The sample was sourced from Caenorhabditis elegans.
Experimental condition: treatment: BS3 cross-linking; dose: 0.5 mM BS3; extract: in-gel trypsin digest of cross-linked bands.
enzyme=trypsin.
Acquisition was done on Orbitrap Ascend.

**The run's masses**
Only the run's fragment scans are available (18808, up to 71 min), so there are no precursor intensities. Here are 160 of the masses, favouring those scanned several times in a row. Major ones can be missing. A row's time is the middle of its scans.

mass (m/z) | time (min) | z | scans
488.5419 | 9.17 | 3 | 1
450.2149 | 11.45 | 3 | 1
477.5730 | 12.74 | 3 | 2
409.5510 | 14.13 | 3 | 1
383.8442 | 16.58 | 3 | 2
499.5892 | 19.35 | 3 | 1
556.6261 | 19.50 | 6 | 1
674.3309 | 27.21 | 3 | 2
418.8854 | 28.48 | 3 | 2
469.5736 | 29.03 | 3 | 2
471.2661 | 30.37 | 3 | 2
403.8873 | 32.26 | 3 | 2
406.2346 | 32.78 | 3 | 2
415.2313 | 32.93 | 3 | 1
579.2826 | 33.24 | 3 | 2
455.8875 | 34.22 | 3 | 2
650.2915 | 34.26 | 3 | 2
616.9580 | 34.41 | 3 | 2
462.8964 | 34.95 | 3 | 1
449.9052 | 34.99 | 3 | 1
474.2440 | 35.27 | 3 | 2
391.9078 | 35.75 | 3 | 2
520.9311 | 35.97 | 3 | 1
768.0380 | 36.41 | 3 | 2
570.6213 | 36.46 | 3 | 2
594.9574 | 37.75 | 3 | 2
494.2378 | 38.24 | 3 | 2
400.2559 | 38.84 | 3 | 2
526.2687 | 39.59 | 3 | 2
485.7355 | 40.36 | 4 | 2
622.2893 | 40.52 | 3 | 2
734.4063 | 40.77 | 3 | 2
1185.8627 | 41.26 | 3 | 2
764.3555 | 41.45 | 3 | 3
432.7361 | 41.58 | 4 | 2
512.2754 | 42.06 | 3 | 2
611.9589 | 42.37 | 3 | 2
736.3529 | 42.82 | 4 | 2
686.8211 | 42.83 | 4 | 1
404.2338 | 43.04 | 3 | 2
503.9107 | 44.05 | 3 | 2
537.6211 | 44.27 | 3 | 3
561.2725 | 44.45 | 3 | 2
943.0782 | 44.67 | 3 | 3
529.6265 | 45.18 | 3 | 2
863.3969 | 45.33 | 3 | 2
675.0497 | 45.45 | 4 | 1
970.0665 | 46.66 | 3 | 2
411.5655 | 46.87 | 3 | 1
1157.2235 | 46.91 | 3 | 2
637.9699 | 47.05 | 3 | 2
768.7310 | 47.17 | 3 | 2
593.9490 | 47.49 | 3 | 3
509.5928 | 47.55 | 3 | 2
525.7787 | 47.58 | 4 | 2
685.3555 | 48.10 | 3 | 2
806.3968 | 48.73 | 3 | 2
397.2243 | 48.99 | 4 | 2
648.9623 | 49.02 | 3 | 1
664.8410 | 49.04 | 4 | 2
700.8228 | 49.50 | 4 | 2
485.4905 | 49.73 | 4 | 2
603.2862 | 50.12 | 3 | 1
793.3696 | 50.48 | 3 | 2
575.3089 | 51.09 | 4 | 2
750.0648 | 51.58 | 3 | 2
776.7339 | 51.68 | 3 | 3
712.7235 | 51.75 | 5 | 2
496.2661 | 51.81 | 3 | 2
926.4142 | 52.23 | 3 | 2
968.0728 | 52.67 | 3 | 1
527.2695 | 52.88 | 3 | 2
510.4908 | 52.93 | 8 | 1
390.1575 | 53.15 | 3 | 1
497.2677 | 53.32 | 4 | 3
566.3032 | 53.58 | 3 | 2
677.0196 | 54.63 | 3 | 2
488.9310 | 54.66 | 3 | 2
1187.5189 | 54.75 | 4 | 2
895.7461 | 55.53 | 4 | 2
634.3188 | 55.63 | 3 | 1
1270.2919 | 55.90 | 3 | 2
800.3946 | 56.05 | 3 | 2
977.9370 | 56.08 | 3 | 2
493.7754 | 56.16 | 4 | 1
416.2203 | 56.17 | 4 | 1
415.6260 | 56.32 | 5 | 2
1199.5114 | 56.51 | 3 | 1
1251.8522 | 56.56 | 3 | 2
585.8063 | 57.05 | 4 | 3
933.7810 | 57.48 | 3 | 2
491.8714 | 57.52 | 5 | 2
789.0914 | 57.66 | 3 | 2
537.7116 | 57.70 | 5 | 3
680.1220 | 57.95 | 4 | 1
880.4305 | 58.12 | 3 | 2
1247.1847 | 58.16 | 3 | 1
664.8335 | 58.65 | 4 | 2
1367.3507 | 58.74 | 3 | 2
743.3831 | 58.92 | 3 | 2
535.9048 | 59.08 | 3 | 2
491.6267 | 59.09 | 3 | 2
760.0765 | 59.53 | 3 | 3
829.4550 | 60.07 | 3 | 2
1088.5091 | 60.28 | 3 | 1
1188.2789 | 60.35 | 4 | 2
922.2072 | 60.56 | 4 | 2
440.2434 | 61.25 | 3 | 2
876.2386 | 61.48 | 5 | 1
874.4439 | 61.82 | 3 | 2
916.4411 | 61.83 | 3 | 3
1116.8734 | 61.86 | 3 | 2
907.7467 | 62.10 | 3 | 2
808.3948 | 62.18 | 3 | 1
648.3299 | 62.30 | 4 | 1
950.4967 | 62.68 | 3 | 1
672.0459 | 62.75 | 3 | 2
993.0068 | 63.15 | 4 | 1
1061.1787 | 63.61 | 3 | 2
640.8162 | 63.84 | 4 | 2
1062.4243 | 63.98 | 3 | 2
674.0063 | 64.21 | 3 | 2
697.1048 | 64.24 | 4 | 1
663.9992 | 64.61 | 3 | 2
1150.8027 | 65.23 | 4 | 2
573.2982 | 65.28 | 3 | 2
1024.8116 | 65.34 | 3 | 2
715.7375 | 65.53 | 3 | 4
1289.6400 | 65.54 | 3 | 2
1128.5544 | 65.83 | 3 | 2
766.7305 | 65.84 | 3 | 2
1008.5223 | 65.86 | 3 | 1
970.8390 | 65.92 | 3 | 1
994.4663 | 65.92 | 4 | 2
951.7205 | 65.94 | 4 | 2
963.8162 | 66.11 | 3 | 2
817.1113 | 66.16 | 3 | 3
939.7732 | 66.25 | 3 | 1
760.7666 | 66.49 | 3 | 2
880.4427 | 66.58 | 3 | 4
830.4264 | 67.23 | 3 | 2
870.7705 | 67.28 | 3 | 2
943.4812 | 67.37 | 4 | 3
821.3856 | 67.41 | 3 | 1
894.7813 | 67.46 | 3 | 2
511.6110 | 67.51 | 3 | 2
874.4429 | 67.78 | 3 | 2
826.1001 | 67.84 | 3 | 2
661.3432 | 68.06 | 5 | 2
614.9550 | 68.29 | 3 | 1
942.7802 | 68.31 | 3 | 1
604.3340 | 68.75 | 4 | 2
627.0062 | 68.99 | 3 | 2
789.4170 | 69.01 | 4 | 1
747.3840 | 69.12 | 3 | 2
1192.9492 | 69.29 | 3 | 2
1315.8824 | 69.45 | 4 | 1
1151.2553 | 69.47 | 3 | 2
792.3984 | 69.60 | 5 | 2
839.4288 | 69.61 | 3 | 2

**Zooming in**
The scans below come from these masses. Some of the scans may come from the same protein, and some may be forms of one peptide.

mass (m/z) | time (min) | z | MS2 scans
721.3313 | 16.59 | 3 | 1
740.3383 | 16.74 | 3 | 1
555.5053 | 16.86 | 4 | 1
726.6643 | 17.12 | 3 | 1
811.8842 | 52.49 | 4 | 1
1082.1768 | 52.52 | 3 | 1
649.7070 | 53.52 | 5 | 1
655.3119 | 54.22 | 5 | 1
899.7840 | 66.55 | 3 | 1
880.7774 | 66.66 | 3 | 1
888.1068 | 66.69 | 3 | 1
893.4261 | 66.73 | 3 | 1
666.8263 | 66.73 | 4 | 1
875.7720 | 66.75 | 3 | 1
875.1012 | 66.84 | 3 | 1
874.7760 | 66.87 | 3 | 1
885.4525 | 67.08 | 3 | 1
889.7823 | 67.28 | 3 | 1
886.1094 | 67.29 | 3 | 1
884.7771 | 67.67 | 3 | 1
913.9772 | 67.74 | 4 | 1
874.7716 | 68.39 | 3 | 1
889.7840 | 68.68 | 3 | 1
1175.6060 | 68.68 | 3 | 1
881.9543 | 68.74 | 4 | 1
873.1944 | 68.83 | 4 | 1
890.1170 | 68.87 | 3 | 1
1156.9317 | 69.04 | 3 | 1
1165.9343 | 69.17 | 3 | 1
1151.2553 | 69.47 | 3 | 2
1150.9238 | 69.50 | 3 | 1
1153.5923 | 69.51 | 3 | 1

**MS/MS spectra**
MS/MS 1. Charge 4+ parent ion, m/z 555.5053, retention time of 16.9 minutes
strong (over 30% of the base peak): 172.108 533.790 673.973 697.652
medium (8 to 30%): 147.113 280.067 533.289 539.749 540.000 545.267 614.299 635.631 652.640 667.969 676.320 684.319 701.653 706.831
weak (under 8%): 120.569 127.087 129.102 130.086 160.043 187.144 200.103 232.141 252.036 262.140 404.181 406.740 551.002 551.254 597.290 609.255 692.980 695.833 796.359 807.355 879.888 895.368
Peptide: (+57.02)-AADDRNETGRPATPTM(+15.99)EADK (speculative)
Source protein: Condensin complex subunit dpy-26 (dpy-26, G5EGE9), if the peptide is right
Fragment ions: y1 = 147.11; y2 = 262.14; y5 = 609.26; y7 = 807.36; y7²⁺ = 404.18; y13²⁺ = 695.83; y16³⁺ = 597.29; y17³⁺ = 635.63; y18³⁺ = 673.97; y19³⁺ = 697.65; b2 = 200.10; b13²⁺ = 706.83; y1-H2O = 129.10; y1-NH3 = 130.09; a2 = 172.11; precursor-H2O⁴⁺ = 551.00; precursor-NH3⁴⁺ = 551.25

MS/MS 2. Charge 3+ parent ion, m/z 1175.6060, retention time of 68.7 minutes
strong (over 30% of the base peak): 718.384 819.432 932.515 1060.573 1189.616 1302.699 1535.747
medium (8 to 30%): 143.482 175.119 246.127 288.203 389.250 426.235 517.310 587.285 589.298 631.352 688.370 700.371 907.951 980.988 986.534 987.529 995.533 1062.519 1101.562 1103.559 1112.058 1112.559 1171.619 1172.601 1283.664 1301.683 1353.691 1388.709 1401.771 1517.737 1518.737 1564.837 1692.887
Peptide: C(+57.02)LAEILK(+57.02)TDSLSM(+15.99)PSIQYVLEQLTSNQTLR (fair)
Source protein: Condensin complex subunit dpy-26 (dpy-26, G5EGE9), if the peptide is right
Fragment ions: y1 = 175.12; y2 = 288.20; y3 = 389.25; y4 = 517.31; y5 = 631.35; y6 = 718.38; y7 = 819.43; y8 = 932.52; y9 = 1060.57; y10 = 1189.62; y11 = 1302.70; y12 = 1401.77; y13 = 1564.84; y14 = 1692.89; y17²⁺ = 995.53; y19²⁺ = 1112.56; b5 = 587.29; b6 = 700.37; b8 = 986.53; b9 = 1101.56; b11 = 1301.68; b12 = 1388.71; b13 = 1535.75; b17²⁺ = 980.99; b18²⁺ = 1062.52; b19²⁺ = 1112.06; b23²⁺ = 1353.69; y10-NH3 = 1172.60; b11-H2O = 1283.66; b13-H2O = 1517.74; b16-H2O²⁺ = 907.95; a2 = 246.13; internal-PSIQ = 426.24; internal-PSIQY = 589.30; internal-PSIQYV = 688.37; b8 iso1 = 987.53; b13-H2O iso1 = 1518.74

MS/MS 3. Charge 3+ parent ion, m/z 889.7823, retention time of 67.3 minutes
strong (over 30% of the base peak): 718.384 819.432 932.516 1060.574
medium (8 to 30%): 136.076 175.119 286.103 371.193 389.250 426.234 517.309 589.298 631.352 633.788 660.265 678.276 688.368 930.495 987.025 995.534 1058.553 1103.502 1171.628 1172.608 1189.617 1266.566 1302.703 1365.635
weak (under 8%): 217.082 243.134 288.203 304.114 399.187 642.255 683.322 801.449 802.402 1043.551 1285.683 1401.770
Peptide: not identified

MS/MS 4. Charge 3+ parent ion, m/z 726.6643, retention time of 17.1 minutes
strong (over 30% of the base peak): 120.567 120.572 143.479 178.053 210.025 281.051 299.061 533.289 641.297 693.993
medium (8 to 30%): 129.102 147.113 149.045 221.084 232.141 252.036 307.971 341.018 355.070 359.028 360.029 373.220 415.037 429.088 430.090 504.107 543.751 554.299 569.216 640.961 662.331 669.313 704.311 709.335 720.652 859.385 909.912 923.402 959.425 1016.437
Peptide: AADDRNETGRPATPTM(+31.99)EADK (speculative)
Source protein: Condensin complex subunit dpy-26 (dpy-26, G5EGE9), if the peptide is right
Fragment ions: y1 = 147.11; y17³⁺ = 640.96; b10²⁺ = 543.75; b17²⁺ = 923.40; b19²⁺ = 1016.44; y1-H2O = 129.10; b13-H2O²⁺ = 669.31; precursor-H2O³⁺ = 720.65; y17³⁺ iso1 = 641.30

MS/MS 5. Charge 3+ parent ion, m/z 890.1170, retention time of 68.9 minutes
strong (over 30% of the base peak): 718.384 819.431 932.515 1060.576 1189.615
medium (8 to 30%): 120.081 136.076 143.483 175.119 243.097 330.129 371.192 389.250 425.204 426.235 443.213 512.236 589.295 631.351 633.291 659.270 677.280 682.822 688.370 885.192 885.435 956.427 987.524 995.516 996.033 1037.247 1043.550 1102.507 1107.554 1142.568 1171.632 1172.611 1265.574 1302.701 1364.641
Peptide: (+28.03)-TDSLSM(+15.99)PSIQYVLEQLTSNQTLR (tentative)
Source protein: Condensin complex subunit dpy-26 (dpy-26, G5EGE9), if the peptide is right
Fragment ions: y1 = 175.12; y3 = 389.25; y5 = 631.35; y6 = 718.38; y7 = 819.43; y8 = 932.52; y9 = 1060.58; y10 = 1189.62; y11 = 1302.70; y9-NH3 = 1043.55; internal-LEQ = 371.19; internal-PSIQ = 426.24; internal-PSIQY = 589.30; internal-PSIQYV = 688.37; imm Y = 136.08

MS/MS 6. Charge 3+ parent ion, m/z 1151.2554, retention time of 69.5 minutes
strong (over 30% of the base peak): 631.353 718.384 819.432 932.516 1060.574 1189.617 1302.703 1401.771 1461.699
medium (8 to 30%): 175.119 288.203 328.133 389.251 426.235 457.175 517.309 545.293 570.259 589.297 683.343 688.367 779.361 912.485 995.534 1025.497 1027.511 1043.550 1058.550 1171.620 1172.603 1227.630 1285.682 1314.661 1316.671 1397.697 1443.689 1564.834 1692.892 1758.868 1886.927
Peptide: C(+57.02)LAEILKTDSLSMPSIQYVLEQLTSNQTLR (good)
Source protein: Condensin complex subunit dpy-26 (dpy-26, G5EGE9)
Fragment ions: y1 = 175.12; y2 = 288.20; y3 = 389.25; y4 = 517.31; y5 = 631.35; y6 = 718.38; y7 = 819.43; y8 = 932.52; y9 = 1060.57; y10 = 1189.62; y11 = 1302.70; y12 = 1401.77; y13 = 1564.83; y14 = 1692.89; y17²⁺ = 995.53; y9-NH3 = 1043.55; y11-NH3 = 1285.68; b8-NH3 = 912.49; b9-NH3 = 1027.51; b11-NH3 = 1227.63; b12-NH3 = 1314.66; internal-PSIQ = 426.24; internal-PSIQY = 589.30; internal-PSIQYV = 688.37

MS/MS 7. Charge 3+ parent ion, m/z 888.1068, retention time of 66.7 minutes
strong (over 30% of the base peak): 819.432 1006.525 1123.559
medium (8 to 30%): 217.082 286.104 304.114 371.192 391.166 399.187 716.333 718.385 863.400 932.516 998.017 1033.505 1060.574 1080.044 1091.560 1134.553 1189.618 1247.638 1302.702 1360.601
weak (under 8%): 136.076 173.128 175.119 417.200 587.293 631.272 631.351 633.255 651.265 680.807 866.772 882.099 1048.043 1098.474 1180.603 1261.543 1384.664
Peptide: unknown

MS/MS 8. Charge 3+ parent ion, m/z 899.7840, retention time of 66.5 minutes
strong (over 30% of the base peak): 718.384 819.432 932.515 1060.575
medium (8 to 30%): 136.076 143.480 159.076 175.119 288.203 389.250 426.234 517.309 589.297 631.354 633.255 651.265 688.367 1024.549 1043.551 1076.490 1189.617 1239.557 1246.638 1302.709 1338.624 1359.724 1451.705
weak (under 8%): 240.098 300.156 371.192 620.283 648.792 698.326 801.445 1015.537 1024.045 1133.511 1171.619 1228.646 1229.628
Against scan 6, this peptide measures about 754.41 Da lighter. Recurring here: scan 6's y2, y3, y4, y5, y6, y7, y8 and y9.
Peptide: TDSLSM(+15.99)PSIQYVLE(+57.02)QLTSNQTLR (good)
Source protein: Condensin complex subunit dpy-26 (dpy-26, G5EGE9)
Fragment ions: y1 = 175.12; y2 = 288.20; y3 = 389.25; y4 = 517.31; y5 = 631.35; y6 = 718.38; y7 = 819.43; y8 = 932.52; y9 = 1060.58; y10 = 1246.64; y11 = 1359.72; y17²⁺ = 1024.05; b6 = 651.27; b10 = 1076.49; b11 = 1239.56; b12 = 1338.62; b13 = 1451.71; y9-NH3 = 1043.55; y17-NH3²⁺ = 1015.54; b6-H2O = 633.26; internal-LE(+57.02) = 300.16; internal-PSIQ = 426.23; internal-PSIQY = 589.30; internal-PSIQYV = 688.37; imm Y = 136.08; y17²⁺ iso1 = 1024.55

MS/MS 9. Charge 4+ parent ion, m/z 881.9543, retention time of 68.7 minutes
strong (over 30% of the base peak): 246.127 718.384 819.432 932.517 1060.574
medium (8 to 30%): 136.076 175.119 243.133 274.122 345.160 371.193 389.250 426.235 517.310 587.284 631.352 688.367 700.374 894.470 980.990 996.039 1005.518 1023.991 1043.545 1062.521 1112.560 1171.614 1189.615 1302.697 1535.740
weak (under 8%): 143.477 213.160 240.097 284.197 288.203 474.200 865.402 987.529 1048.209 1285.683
Peptide: C(+57.02)LAEILK(+57.02)TDSLSM(+15.99)PSIQYVLEQLTSNQTLR (tentative) or C(+57.02)LAEILKTD(+57.02)SLSM(+15.99)PSIQYVLEQLTSNQTLR (speculative)
Source protein: Condensin complex subunit dpy-26 (dpy-26, G5EGE9), if the peptide is right
Fragment ions for the leading candidate: y1 = 175.12; y2 = 288.20; y3 = 389.25; y4 = 517.31; y5 = 631.35; y6 = 718.38; y7 = 819.43; y8 = 932.52; y9 = 1060.57; y10 = 1189.62; y11 = 1302.70; y19²⁺ = 1112.56; b2 = 274.12; b3 = 345.16; b4 = 474.20; b5 = 587.28; b6 = 700.37; b13 = 1535.74; b17²⁺ = 980.99; b18²⁺ = 1062.52; y9-NH3 = 1043.55; y10-H2O = 1171.61; y11-NH3 = 1285.68; a2 = 246.13; internal-VL = 213.16; internal-EI = 243.13; internal-LEQ = 371.19; internal-PSIQ = 426.24; internal-PSIQYV = 688.37; imm Y = 136.08

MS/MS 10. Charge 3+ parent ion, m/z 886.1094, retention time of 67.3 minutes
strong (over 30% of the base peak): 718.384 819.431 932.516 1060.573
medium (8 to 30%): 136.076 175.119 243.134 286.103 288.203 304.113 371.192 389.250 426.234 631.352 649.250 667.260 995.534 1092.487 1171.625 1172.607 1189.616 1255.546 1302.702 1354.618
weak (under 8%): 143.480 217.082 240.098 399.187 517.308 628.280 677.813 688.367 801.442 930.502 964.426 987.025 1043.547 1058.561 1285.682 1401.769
Relative to scan 8, this peptide measures about 41.02 Da lighter. Recurring here: scan 8's y2, y3, y4, y5, y6, y7, y8 and y9.
Peptide: TDSLSM(+31.99)PSIQYVLEQLTSNQTLR (good)
Source protein: Condensin complex subunit dpy-26 (dpy-26, G5EGE9)
Fragment ions: y1 = 175.12; y2 = 288.20; y3 = 389.25; y4 = 517.31; y5 = 631.35; y6 = 718.38; y7 = 819.43; y8 = 932.52; y9 = 1060.57; y10 = 1189.62; y11 = 1302.70; y12 = 1401.77; y17²⁺ = 995.53; b2 = 217.08; b3 = 304.11; b6 = 667.26; b9 = 964.43; b10 = 1092.49; b11 = 1255.55; b12 = 1354.62; y9-NH3 = 1043.55; y11-NH3 = 1285.68; y17-NH3²⁺ = 987.03; b3-H2O = 286.10; b4-H2O = 399.19; b6-H2O = 649.25; internal-LE = 243.13; internal-LEQ = 371.19; internal-PSIQ = 426.23; internal-PSIQYV = 688.37; imm Y = 136.08

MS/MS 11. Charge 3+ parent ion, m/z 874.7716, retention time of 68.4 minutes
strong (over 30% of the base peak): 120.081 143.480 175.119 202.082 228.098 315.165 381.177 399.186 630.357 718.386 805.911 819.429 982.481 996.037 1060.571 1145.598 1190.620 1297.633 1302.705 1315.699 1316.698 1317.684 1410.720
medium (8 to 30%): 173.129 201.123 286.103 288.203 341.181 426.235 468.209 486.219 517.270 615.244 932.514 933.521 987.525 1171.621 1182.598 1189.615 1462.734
Peptide: T(-18.01)DSLSM(+15.99)PSIQYVLEQLTSNQTLR (speculative) or TDS(-18.01)LSM(+15.99)PSIQYVLEQLTSNQTLR (speculative) or TD(-18.01)SLSM(+15.99)PSIQYVLEQLTSNQTLR (speculative) or TDSLS(-18.01)M(+15.99)PSIQYVLEQLTSNQTLR (speculative)
Source protein: Condensin complex subunit dpy-26 (dpy-26, G5EGE9)
Fragment ions for the leading candidate: y1 = 175.12; y2 = 288.20; y6 = 718.39; y7 = 819.43; y8 = 932.51; y9 = 1060.57; y10 = 1189.62; y11 = 1302.71; b3 = 286.10; b4 = 399.19; b5 = 486.22; b4-H2O = 381.18; b5-H2O = 468.21; b6-H2O = 615.24; internal-PSIQ = 426.24; y8 iso1 = 933.52; y10 iso1 = 1190.62

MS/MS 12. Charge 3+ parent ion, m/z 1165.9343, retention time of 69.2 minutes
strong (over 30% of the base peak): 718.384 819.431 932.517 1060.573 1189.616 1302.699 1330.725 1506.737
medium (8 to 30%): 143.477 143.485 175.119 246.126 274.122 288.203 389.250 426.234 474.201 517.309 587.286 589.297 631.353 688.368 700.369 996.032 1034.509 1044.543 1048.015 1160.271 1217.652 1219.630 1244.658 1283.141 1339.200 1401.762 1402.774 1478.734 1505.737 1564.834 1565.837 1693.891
Peptide: C(+57.02)LAEILKTDSLSM(+15.99)PS(+27.99)IQYVLEQLTSNQTLR (tentative) or C(+57.02)LAEILKTDSLS(+27.99)M(+15.99)PSIQYVLEQLTSNQTLR (speculative) or C(+57.02)LAEILK(+27.99)TDSLSM(+15.99)PSIQYVLEQLTSNQTLR (speculative)
Source protein: Condensin complex subunit dpy-26 (dpy-26, G5EGE9)
Fragment ions for the leading candidate: y1 = 175.12; y2 = 288.20; y3 = 389.25; y4 = 517.31; y5 = 631.35; y6 = 718.38; y7 = 819.43; y8 = 932.52; y9 = 1060.57; y10 = 1189.62; y11 = 1302.70; y12 = 1401.76; y13 = 1564.83; b2 = 274.12; b4 = 474.20; b5 = 587.29; b6 = 700.37; b9 = 1044.54; b11 = 1244.66; b13 = 1478.73; b18²⁺ = 1048.02; a2 = 246.13; y12 iso1 = 1402.77; y13 iso1 = 1565.84

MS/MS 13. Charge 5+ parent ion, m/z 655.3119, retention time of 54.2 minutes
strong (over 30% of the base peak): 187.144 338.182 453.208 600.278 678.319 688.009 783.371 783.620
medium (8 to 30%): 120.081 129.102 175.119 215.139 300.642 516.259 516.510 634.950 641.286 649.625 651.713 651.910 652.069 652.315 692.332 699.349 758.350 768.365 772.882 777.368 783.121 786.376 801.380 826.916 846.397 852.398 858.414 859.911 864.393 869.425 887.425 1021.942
Peptide: AADDRNETGRPATPTM(+15.99)EADK(+27.99)TLTSVFDYR (speculative) or AADDRNETGRPATPTM(+15.99)EADKT(+27.99)LTSVFDYR (speculative) or AADDRNETGRPATPT(+27.99)M(+15.99)EADKTLTSVFDYR (speculative)
Source protein: Condensin complex subunit dpy-26 (dpy-26, G5EGE9), if the peptide is right
Fragment ions for the leading candidate: y1 = 175.12; y2 = 338.18; y3 = 453.21; y4 = 600.28; y4²⁺ = 300.64; y5 = 699.35; y6 = 786.38; y7 = 887.43; b13²⁺ = 678.32; b15²⁺ = 777.37; y6-H2O = 768.37; internal-TL-CO = 187.14; internal-TL = 215.14; imm F = 120.08

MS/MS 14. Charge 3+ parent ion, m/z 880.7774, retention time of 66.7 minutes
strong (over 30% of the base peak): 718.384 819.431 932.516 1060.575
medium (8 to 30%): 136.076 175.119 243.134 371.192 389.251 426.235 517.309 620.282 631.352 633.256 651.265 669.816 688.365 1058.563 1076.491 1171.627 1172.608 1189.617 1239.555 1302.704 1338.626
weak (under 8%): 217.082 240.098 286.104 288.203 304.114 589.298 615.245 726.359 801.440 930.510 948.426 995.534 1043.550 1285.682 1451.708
Compared with scan 8, the neutral mass is about 57.02 Da lighter. The peaks in common include scan 8's y2, y3, y4, y5, y6, y7, y8 and y9. Shifted by that mass, divided by the ion's charge: scan 8's y10 to 1189.62, y11 to 1302.70, y17²⁺ to 995.53.
Peptide: TDSLSM(+15.99)PSIQYVLEQLTSNQTLR (firm)
Source protein: Condensin complex subunit dpy-26 (dpy-26, G5EGE9)
Fragment ions: y1 = 175.12; y2 = 288.20; y3 = 389.25; y4 = 517.31; y5 = 631.35; y6 = 718.38; y7 = 819.43; y8 = 932.52; y9 = 1060.58; y10 = 1189.62; y11 = 1302.70; y17²⁺ = 995.53; b2 = 217.08; b3 = 304.11; b6 = 651.27; b9 = 948.43; b10 = 1076.49; b11 = 1239.56; b12 = 1338.63; b13 = 1451.71; y9-NH3 = 1043.55; y11-NH3 = 1285.68; b3-H2O = 286.10; b6-H2O = 633.26; internal-LE = 243.13; internal-LEQ = 371.19; internal-PSIQ = 426.24; internal-PSIQY = 589.30; internal-PSIQYV = 688.37; imm Y = 136.08

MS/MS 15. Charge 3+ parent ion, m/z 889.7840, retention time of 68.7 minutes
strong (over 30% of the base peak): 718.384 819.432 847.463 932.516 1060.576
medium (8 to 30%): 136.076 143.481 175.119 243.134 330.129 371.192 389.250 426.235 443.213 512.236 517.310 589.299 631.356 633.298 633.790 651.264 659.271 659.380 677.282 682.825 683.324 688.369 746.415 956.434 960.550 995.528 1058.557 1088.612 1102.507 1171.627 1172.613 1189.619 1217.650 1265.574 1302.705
Peptide: (+43.01)-TDSLSMPSIQYVLEQLTSNQTLR (tentative)
Source protein: Condensin complex subunit dpy-26 (dpy-26, G5EGE9), if the peptide is right
Fragment ions: y1 = 175.12; y3 = 389.25; y4 = 517.31; y5 = 631.36; y6 = 718.38; y7 = 819.43; y8 = 932.52; y9 = 1060.58; y10 = 1189.62; y11 = 1302.71; y17²⁺ = 995.53; internal-LE = 243.13; internal-LEQ = 371.19; internal-PSIQ = 426.24; internal-PSIQY = 589.30; internal-PSIQYV = 688.37; imm Y = 136.08

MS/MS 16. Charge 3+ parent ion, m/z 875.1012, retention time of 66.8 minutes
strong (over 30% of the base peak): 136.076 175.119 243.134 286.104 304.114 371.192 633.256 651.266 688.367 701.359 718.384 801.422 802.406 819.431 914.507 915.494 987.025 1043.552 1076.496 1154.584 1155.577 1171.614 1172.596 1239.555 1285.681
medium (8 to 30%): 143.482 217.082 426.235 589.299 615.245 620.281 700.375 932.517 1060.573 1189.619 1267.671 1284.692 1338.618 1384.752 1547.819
Peptide: not identified

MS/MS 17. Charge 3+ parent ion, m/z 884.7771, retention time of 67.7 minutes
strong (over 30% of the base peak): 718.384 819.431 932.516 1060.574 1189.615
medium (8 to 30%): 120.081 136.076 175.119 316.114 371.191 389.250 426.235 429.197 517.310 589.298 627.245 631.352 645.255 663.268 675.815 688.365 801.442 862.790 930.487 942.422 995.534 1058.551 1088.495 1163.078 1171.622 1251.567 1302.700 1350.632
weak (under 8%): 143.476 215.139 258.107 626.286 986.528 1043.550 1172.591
Peptide: TDS(+27.99)LSMPSIQYVLEQLTSNQTLR (speculative) or TDSLS(+27.99)MPSIQYVLEQLTSNQTLR (speculative) or T(+27.99)DSLSMPSIQYVLEQLTSNQTLR (speculative)
Source protein: Condensin complex subunit dpy-26 (dpy-26, G5EGE9), if the peptide is right
Fragment ions for the leading candidate: y1 = 175.12; y3 = 389.25; y4 = 517.31; y5 = 631.35; y6 = 718.38; y7 = 819.43; y8 = 932.52; y9 = 1060.57; y10 = 1189.62; y11 = 1302.70; y17²⁺ = 995.53; b6 = 663.27; b10 = 1088.50; b11 = 1251.57; b12 = 1350.63; y9-NH3 = 1043.55; y10-NH3 = 1172.59; y17-H2O²⁺ = 986.53; b6-H2O = 645.26; b9-H2O = 942.42; internal-LT = 215.14; internal-EQ = 258.11; internal-LEQ = 371.19; internal-PSIQ = 426.24; internal-PSIQY = 589.30; internal-PSIQYV = 688.37; imm Y = 136.08

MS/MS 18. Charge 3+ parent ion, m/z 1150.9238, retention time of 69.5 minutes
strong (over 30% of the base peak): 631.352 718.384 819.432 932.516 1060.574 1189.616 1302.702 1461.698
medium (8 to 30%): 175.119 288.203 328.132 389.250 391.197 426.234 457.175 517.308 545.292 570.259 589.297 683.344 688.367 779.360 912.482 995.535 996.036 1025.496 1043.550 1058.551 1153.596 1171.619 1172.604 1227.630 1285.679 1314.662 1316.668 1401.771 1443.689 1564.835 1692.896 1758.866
Against scan 6, this peptide measures about 0.99 Da lighter. Shared peaks include scan 6's y8, y9, y10, y11, y12, y13, y14 and y17²⁺.
Peptide: C(+39.99)LAEILKTDSLSM(+15.99)PSIQYVLEQLTSNQTLR (fair)
Source protein: Condensin complex subunit dpy-26 (dpy-26, G5EGE9), if the peptide is right
Fragment ions: y1 = 175.12; y2 = 288.20; y3 = 389.25; y4 = 517.31; y5 = 631.35; y6 = 718.38; y7 = 819.43; y8 = 932.52; y9 = 1060.57; y10 = 1189.62; y11 = 1302.70; y12 = 1401.77; y13 = 1564.84; y14 = 1692.90; y17²⁺ = 995.54; b3 = 328.13; b4 = 457.18; b5 = 570.26; b6 = 683.34; b8 = 912.48; b11 = 1227.63; b12 = 1314.66; b13 = 1461.70; b16 = 1758.87; b18²⁺ = 1025.50; b23²⁺ = 1316.67; y9-NH3 = 1043.55; y11-NH3 = 1285.68; b13-H2O = 1443.69; internal-QYV = 391.20; internal-PSIQ = 426.23; internal-PSIQY = 589.30; internal-PSIQYV = 688.37; y17²⁺ iso1 = 996.04

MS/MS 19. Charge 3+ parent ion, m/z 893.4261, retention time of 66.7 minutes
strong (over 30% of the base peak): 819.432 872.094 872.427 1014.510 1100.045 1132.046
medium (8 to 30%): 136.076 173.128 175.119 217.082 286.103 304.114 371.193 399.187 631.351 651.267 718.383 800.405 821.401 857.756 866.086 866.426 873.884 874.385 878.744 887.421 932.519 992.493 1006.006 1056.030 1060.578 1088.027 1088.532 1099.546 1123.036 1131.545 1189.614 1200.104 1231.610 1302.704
Peptide: no reliable match

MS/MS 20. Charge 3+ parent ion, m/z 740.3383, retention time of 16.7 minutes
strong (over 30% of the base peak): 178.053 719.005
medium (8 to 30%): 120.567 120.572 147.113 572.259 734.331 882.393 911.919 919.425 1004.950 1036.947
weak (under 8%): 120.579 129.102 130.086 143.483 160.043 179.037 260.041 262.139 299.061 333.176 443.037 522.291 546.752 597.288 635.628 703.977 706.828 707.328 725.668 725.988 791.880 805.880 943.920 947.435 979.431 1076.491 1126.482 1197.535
Peptide: (+57.02)-AADDRNETGRPATPTM(+15.99)EADK (speculative) or AAD(+57.02)DRNETGRPATPTM(+15.99)EADK (speculative) or AADD(+57.02)RNETGRPATPTM(+15.99)EADK (speculative) or AADDRNE(+57.02)TGRPATPTM(+15.99)EADK (speculative)
Source protein: Condensin complex subunit dpy-26 (dpy-26, G5EGE9), if the peptide is right
Fragment ions for the leading candidate: y1 = 147.11; y2 = 262.14; y3 = 333.18; y9 = 979.43; y10 = 1076.49; y17³⁺ = 635.63; b10²⁺ = 572.26; b13²⁺ = 706.83; b15²⁺ = 805.88; b17²⁺ = 943.92; b19²⁺ = 1036.95; y1-H2O = 129.10; y1-NH3 = 130.09; b10-NH3 = 1126.48; precursor-CH4SO³⁺ = 719.01; precursor-H2O³⁺ = 734.33; b13²⁺ iso1 = 707.33

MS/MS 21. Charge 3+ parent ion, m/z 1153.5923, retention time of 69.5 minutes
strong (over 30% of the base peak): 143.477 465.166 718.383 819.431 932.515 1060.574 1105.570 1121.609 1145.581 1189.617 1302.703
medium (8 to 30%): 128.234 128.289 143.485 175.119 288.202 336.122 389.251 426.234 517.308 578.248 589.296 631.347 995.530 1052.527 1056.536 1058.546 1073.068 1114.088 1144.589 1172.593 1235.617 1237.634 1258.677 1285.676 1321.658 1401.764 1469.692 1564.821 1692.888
Relative to scan 6, the neutral mass is about 7.01 Da heavier. The peaks in common include scan 6's y8, y9, y10, y11, y12, y13, y14 and y17²⁺.
Peptide: C(+47.98)LAEILKTDSLSM(+15.99)PSIQYVLEQLTSNQTLR (good)
Source protein: Condensin complex subunit dpy-26 (dpy-26, G5EGE9)
Fragment ions: y1 = 175.12; y2 = 288.20; y3 = 389.25; y4 = 517.31; y5 = 631.35; y6 = 718.38; y8 = 932.52; y9 = 1060.57; y10 = 1189.62; y11 = 1302.70; y12 = 1401.76; y13 = 1564.82; y14 = 1692.89; y17²⁺ = 995.53; b3 = 336.12; b4 = 465.17; b5 = 578.25; b7 = 819.43; b11 = 1235.62; b13 = 1469.69; y10-NH3 = 1172.59; y11-NH3 = 1285.68; internal-PSIQ = 426.23; internal-PSIQY = 589.30

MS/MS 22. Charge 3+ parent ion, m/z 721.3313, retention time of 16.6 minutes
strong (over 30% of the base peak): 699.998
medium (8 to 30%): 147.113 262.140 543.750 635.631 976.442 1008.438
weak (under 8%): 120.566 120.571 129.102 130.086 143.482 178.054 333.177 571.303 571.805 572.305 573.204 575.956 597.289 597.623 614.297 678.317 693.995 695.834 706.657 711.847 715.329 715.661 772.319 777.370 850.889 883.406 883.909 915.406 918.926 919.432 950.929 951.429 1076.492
Peptide: AADDRNETGRPATPTM(+15.99)EADK (good)
Source protein: Condensin complex subunit dpy-26 (dpy-26, G5EGE9)
Fragment ions: y1 = 147.11; y2 = 262.14; y3 = 333.18; y10 = 1076.49; y13²⁺ = 695.83; y17³⁺ = 635.63; b7 = 772.32; b10²⁺ = 543.75; b13²⁺ = 678.32; b15²⁺ = 777.37; b16²⁺ = 850.89; b17²⁺ = 915.41; b18²⁺ = 950.93; b19²⁺ = 1008.44; y1-H2O = 129.10; y1-NH3 = 130.09; precursor-CH4SO³⁺ = 700.00; precursor-H2O³⁺ = 715.33; precursor-NH3³⁺ = 715.66; b18²⁺ iso1 = 951.43

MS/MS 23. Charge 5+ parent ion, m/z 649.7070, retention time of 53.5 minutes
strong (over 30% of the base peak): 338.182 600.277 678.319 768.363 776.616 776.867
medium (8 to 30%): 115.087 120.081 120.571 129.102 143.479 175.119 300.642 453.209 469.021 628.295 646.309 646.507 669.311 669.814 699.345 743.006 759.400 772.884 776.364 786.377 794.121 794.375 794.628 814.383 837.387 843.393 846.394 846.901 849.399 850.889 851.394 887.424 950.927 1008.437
Relative to scan 22, this peptide measures about 1082.53 Da heavier. The peaks in common include scan 22's b13²⁺, b16²⁺, b18²⁺ and b19²⁺.
Peptide: AADDRNETGRPATPTM(+15.99)EADKTLTSVFDYR (good)
Source protein: Condensin complex subunit dpy-26 (dpy-26, G5EGE9)
Fragment ions: y1 = 175.12; y2 = 338.18; y3 = 453.21; y4 = 600.28; y4²⁺ = 300.64; y5 = 699.35; y6 = 786.38; y7 = 887.42; y13²⁺ = 772.88; y14²⁺ = 846.39; b13²⁺ = 678.32; b16²⁺ = 850.89; b18²⁺ = 950.93; b19²⁺ = 1008.44; b24³⁺ = 849.40; y6-H2O = 768.36; y14-H2O²⁺ = 837.39; b13-H2O²⁺ = 669.31; a2 = 115.09; precursor-NH3⁵⁺ = 646.31; imm F = 120.08; precursor-NH3⁵⁺ iso1 = 646.51; b13-H2O²⁺ iso1 = 669.81; y14²⁺ iso1 = 846.90; b16²⁺ iso1 = 851.39

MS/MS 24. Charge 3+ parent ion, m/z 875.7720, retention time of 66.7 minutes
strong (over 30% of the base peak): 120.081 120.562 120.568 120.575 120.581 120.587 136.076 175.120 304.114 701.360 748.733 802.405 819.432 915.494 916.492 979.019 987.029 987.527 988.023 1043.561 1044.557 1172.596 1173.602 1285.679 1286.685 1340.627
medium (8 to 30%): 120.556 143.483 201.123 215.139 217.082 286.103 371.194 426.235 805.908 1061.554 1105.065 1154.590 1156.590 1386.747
Relative to scan 14, this peptide measures about 15.02 Da lighter. Recurring here: scan 14's b2, b3, y1 and y7.
Peptide: TDSLSMPSIQYVLEQ(+0.98)LTSNQTLR (fair) or TDSLSMPSIQ(+0.98)YVLEQLTSNQTLR (speculative)
Source protein: Condensin complex subunit dpy-26 (dpy-26, G5EGE9), if the peptide is right
Fragment ions for the leading candidate: y1 = 175.12; y7 = 819.43; y9 = 1061.55; y19²⁺ = 1105.07; b2 = 217.08; b3 = 304.11; y6-NH3 = 701.36; y7-NH3 = 802.41; y8-NH3 = 915.49; y10-H2O = 1172.60; y11-H2O = 1285.68; y17-H2O²⁺ = 987.03; b3-H2O = 286.10; internal-SL = 201.12; internal-LT = 215.14; internal-PSIQ = 426.24; imm Y = 136.08; y8-NH3 iso1 = 916.49; y17-H2O²⁺ iso1 = 987.53; y17-H2O²⁺ iso2 = 988.02; y10-H2O iso1 = 1173.60; y11-H2O iso1 = 1286.69

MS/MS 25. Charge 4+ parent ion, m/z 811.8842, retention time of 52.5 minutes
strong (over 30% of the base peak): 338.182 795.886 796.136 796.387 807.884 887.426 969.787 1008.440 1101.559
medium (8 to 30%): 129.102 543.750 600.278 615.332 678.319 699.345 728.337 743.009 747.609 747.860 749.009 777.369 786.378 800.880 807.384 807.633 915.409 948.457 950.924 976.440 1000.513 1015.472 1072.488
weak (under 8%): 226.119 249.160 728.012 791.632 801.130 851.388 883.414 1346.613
The same neutral mass as scan 23, in a different charge state. The peaks in common include scan 23's b13²⁺, b18²⁺, b19²⁺, y2, y4, y5, y6 and y7.
Peptide: AADDRNETGRPATPTM(+15.99)EADKTLTSVFDYR (good)
Source protein: Condensin complex subunit dpy-26 (dpy-26, G5EGE9)
Fragment ions: y2 = 338.18; y4 = 600.28; y5 = 699.35; y6 = 786.38; y7 = 887.43; y8 = 1000.51; y9 = 1101.56; y10²⁺ = 615.33; y26⁴⁺ = 747.61; b10²⁺ = 543.75; b13²⁺ = 678.32; b15²⁺ = 777.37; b17²⁺ = 915.41; b18²⁺ = 950.92; b19²⁺ = 1008.44; b20²⁺ = 1072.49; b21³⁺ = 749.01; b27³⁺ = 969.79; precursor-CH4SO⁴⁺ = 795.89; precursor-H2O⁴⁺ = 807.38; precursor-NH3⁴⁺ = 807.63; y26⁴⁺ iso1 = 747.86; precursor-CH4SO⁴⁺ iso1 = 796.14; precursor-CH4SO⁴⁺ iso2 = 796.39; precursor-NH3⁴⁺ iso1 = 807.88

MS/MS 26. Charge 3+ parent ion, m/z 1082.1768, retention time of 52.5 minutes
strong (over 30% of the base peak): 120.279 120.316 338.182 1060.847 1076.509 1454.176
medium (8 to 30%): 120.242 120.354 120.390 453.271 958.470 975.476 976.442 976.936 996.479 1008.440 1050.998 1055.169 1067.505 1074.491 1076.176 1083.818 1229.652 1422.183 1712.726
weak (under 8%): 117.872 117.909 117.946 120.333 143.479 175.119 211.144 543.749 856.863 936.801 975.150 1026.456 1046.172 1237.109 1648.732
The same neutral mass as scan 25, in a different charge state and at about the same time. Shared peaks include that scan's b10²⁺, b19²⁺ and y2.
Peptide: AADDRNETGRPATPTM(+15.99)EADKTLTSVFDYR (tentative)
Source protein: Condensin complex subunit dpy-26 (dpy-26, G5EGE9), if the peptide is right
Fragment ions: y1 = 175.12; y2 = 338.18; y10 = 1229.65; y22²⁺ = 1237.11; y26³⁺ = 996.48; b10²⁺ = 543.75; b19²⁺ = 1008.44; b27²⁺ = 1454.18; precursor-CH4SO³⁺ = 1060.85; precursor-H2O³⁺ = 1076.18; precursor-NH3³⁺ = 1076.51

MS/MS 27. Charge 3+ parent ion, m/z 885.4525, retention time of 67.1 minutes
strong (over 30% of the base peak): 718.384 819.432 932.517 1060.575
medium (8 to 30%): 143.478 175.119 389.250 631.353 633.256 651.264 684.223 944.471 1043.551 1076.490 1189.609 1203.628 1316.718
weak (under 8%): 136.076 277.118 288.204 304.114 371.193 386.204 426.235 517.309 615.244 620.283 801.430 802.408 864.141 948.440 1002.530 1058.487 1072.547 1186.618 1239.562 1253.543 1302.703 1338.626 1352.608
Relative to scan 14, this peptide measures about 14.03 Da heavier. Shared peaks include that scan's y2, y3, y4, y5, y6, y7, y8 and y9. Shifted by that mass: that scan's y10 to 1203.63, y11 to 1316.72.
Peptide: TDSLSM(+15.99)PSIQYVLE(+14.02)QLTSNQTLR (good)
Source protein: Condensin complex subunit dpy-26 (dpy-26, G5EGE9)
Fragment ions: y1 = 175.12; y2 = 288.20; y3 = 389.25; y4 = 517.31; y5 = 631.35; y6 = 718.38; y7 = 819.43; y8 = 932.52; y9 = 1060.58; y10 = 1203.63; y11 = 1316.72; b3 = 304.11; b6 = 651.26; b9 = 948.44; b10 = 1076.49; b11 = 1239.56; b12 = 1338.63; y7-NH3 = 802.41; y9-NH3 = 1043.55; b6-H2O = 633.26; b10-H2O = 1058.49; internal-PSIQ = 426.24; imm Y = 136.08

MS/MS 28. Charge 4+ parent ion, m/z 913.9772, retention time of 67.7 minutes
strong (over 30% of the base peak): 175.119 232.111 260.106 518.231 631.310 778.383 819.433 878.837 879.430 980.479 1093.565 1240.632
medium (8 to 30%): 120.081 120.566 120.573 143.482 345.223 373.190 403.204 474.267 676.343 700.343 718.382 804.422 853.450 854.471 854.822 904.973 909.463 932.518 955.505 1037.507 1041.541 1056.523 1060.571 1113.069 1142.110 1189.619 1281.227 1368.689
Peptide: (+57.02)-KC(+57.02)LAEILKTDSLSM(+15.99)PSIQYVLEQLTSNQTLR (speculative) or K(+57.02)C(+57.02)LAEILKTDSLSM(+15.99)PSIQYVLEQLTSNQTLR (speculative) or KC(+57.02)LAEILK(+57.02)TDSLSM(+15.99)PSIQYVLEQLTSNQTLR (speculative)
Source protein: Condensin complex subunit dpy-26 (dpy-26, G5EGE9), if the peptide is right
Fragment ions for the leading candidate: y1 = 175.12; y6 = 718.38; y7 = 819.43; y8 = 932.52; y9 = 1060.57; y10 = 1189.62

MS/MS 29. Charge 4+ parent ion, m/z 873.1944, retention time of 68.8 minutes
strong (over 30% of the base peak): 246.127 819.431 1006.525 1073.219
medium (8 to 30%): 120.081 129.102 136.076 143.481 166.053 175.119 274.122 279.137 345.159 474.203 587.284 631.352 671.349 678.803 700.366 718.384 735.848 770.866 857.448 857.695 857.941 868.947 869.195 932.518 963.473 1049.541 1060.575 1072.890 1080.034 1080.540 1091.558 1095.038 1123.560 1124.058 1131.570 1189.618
Peptide: no confident match

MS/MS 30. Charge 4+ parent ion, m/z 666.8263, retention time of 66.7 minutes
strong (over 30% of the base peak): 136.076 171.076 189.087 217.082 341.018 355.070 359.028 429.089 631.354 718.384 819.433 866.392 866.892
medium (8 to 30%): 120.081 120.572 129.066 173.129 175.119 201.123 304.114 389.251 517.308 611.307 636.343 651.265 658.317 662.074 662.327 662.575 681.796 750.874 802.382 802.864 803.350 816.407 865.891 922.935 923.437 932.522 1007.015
Peptide: TDSLSM(+15.99)PSIQYVLEQLTSNQTLR + an aluminium ion in place of three protons (+23.958 Da) (site open) (tentative)
Source protein: Condensin complex subunit dpy-26 (dpy-26, G5EGE9), if the peptide is right
Fragment ions: y1 = 175.12; y3 = 389.25; y4 = 517.31; y5 = 631.35; y6 = 718.38; y7 = 819.43; y8 = 932.52; b2 = 217.08; b3 = 304.11; b6 = 651.27; a2 = 189.09; precursor-H2O⁴⁺ = 662.33; internal-SL-CO = 173.13; internal-SL = 201.12; imm Y = 136.08; precursor-H2O⁴⁺ iso1 = 662.58

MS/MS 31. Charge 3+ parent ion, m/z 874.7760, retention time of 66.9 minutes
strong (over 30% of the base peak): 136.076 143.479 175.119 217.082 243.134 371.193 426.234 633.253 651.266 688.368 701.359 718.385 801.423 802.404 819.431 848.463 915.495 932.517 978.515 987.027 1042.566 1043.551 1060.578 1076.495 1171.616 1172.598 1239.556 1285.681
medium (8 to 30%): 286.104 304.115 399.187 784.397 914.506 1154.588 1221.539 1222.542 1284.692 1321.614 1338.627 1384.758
Peptide: no peptide assigned

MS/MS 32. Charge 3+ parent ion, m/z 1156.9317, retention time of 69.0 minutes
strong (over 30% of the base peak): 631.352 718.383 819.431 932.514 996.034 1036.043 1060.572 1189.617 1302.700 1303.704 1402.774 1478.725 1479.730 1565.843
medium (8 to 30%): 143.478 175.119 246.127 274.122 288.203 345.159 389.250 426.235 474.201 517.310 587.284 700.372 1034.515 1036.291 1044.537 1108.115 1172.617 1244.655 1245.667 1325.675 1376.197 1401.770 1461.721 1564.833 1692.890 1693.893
Peptide: C(+57.02)LAEILKTDSLSM(+15.99)PSIQYVLEQLTSNQTLR isolated at M+1 (good)
Source protein: Condensin complex subunit dpy-26 (dpy-26, G5EGE9)
Fragment ions: y1 = 175.12; y2 = 288.20; y3 = 389.25; y4 = 517.31; y5 = 631.35; y6 = 718.38; y7 = 819.43; y8 = 932.51; y9 = 1060.57; y10 = 1189.62; y11 = 1302.70; y12 = 1401.77; y13 = 1564.83; y14 = 1692.89; b2 = 274.12; b3 = 345.16; b4 = 474.20; b5 = 587.28; b6 = 700.37; b9 = 1044.54; b11 = 1244.66; b13 = 1478.73; y24-NH3²⁺ = 1376.20; a2 = 246.13; internal-PSIQ = 426.24; b11 iso1 = 1245.67; y11 iso1 = 1303.70; y12 iso1 = 1402.77; b13 iso1 = 1479.73; y13 iso1 = 1565.84; y14 iso1 = 1693.89

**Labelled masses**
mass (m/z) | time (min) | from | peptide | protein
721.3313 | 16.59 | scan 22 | AADDRNETGRPATPTM(+15.99)EADK | dpy-26
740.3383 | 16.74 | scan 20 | (+57.02)-AADDRNETGRPATPTM(+15.99)EADK (only a guess) | dpy-26, if the peptide is right
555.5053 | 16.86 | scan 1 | (+57.02)-AADDRNETGRPATPTM(+15.99)EADK (only a guess) | dpy-26, if the peptide is right
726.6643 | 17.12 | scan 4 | AADDRNETGRPATPTM(+31.99)EADK (only a guess) | dpy-26, if the peptide is right
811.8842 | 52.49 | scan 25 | AADDRNETGRPATPTM(+15.99)EADKTLTSVFDYR | dpy-26
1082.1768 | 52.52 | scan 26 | AADDRNETGRPATPTM(+15.99)EADKTLTSVFDYR (uncertain) | dpy-26, if the peptide is right
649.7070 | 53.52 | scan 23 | AADDRNETGRPATPTM(+15.99)EADKTLTSVFDYR | dpy-26
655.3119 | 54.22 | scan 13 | AADDRNETGRPATPTM(+15.99)EADK(+27.99)TLTSVFDYR (only a guess) | dpy-26, if the peptide is right
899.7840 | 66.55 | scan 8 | TDSLSM(+15.99)PSIQYVLE(+57.02)QLTSNQTLR | dpy-26
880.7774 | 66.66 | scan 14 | TDSLSM(+15.99)PSIQYVLEQLTSNQTLR | dpy-26
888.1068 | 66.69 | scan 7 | unknown | -
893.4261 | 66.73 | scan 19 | unknown | -
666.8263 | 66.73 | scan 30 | TDSLSM(+15.99)PSIQYVLEQLTSNQTLR + an aluminium ion in place of three protons (+23.958 Da) (site open) (only a guess) | dpy-26, if the peptide is right
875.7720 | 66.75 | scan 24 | TDSLSMPSIQYVLEQ(+0.98)LTSNQTLR (uncertain) | dpy-26, if the peptide is right
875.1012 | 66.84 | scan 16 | unknown | -
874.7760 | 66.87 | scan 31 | unknown | -
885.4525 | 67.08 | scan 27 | TDSLSM(+15.99)PSIQYVLE(+14.02)QLTSNQTLR | dpy-26
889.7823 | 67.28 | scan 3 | unknown | -
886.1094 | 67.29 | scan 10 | TDSLSM(+31.99)PSIQYVLEQLTSNQTLR | dpy-26
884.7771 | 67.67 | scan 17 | TDS(+27.99)LSMPSIQYVLEQLTSNQTLR (only a guess) | dpy-26, if the peptide is right
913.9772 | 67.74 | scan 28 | (+57.02)-KC(+57.02)LAEILKTDSLSM(+15.99)PSIQYVLEQLTSNQTLR (only a guess) | dpy-26, if the peptide is right
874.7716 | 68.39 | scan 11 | T(-18.01)DSLSM(+15.99)PSIQYVLEQLTSNQTLR (site uncertain) | dpy-26
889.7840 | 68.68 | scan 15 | (+43.01)-TDSLSMPSIQYVLEQLTSNQTLR (only a guess) | dpy-26, if the peptide is right
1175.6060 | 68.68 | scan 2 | C(+57.02)LAEILK(+57.02)TDSLSM(+15.99)PSIQYVLEQLTSNQTLR (uncertain) | dpy-26, if the peptide is right
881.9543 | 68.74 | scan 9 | C(+57.02)LAEILK(+57.02)TDSLSM(+15.99)PSIQYVLEQLTSNQTLR (only a guess) | dpy-26, if the peptide is right
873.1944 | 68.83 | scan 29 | unknown | -
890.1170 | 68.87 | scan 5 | (+28.03)-TDSLSM(+15.99)PSIQYVLEQLTSNQTLR (only a guess) | dpy-26, if the peptide is right
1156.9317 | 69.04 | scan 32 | C(+57.02)LAEILKTDSLSM(+15.99)PSIQYVLEQLTSNQTLR isolated at M+1 | dpy-26
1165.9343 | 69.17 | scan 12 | C(+57.02)LAEILKTDSLSM(+15.99)PS(+27.99)IQYVLEQLTSNQTLR (site uncertain) | dpy-26
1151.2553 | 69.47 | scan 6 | C(+57.02)LAEILKTDSLSMPSIQYVLEQLTSNQTLR | dpy-26
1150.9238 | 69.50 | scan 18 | C(+39.99)LAEILKTDSLSM(+15.99)PSIQYVLEQLTSNQTLR (uncertain) | dpy-26, if the peptide is right
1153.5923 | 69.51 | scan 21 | C(+47.98)LAEILKTDSLSM(+15.99)PSIQYVLEQLTSNQTLR | dpy-26

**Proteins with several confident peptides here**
- Scans 6, 8, 10, 11, 12, 14, 21, 22, 23, 25, 27 and 32: 4 peptides of Condensin complex subunit dpy-26 (dpy-26, G5EGE9). These scans cover residues 1011-1040 and 1048-1076 of its 1263 residues. Scans 1, 2, 4, 5, 9, 13, 15, 17, 18, 20, 24, 26, 28 and 30 may belong here too.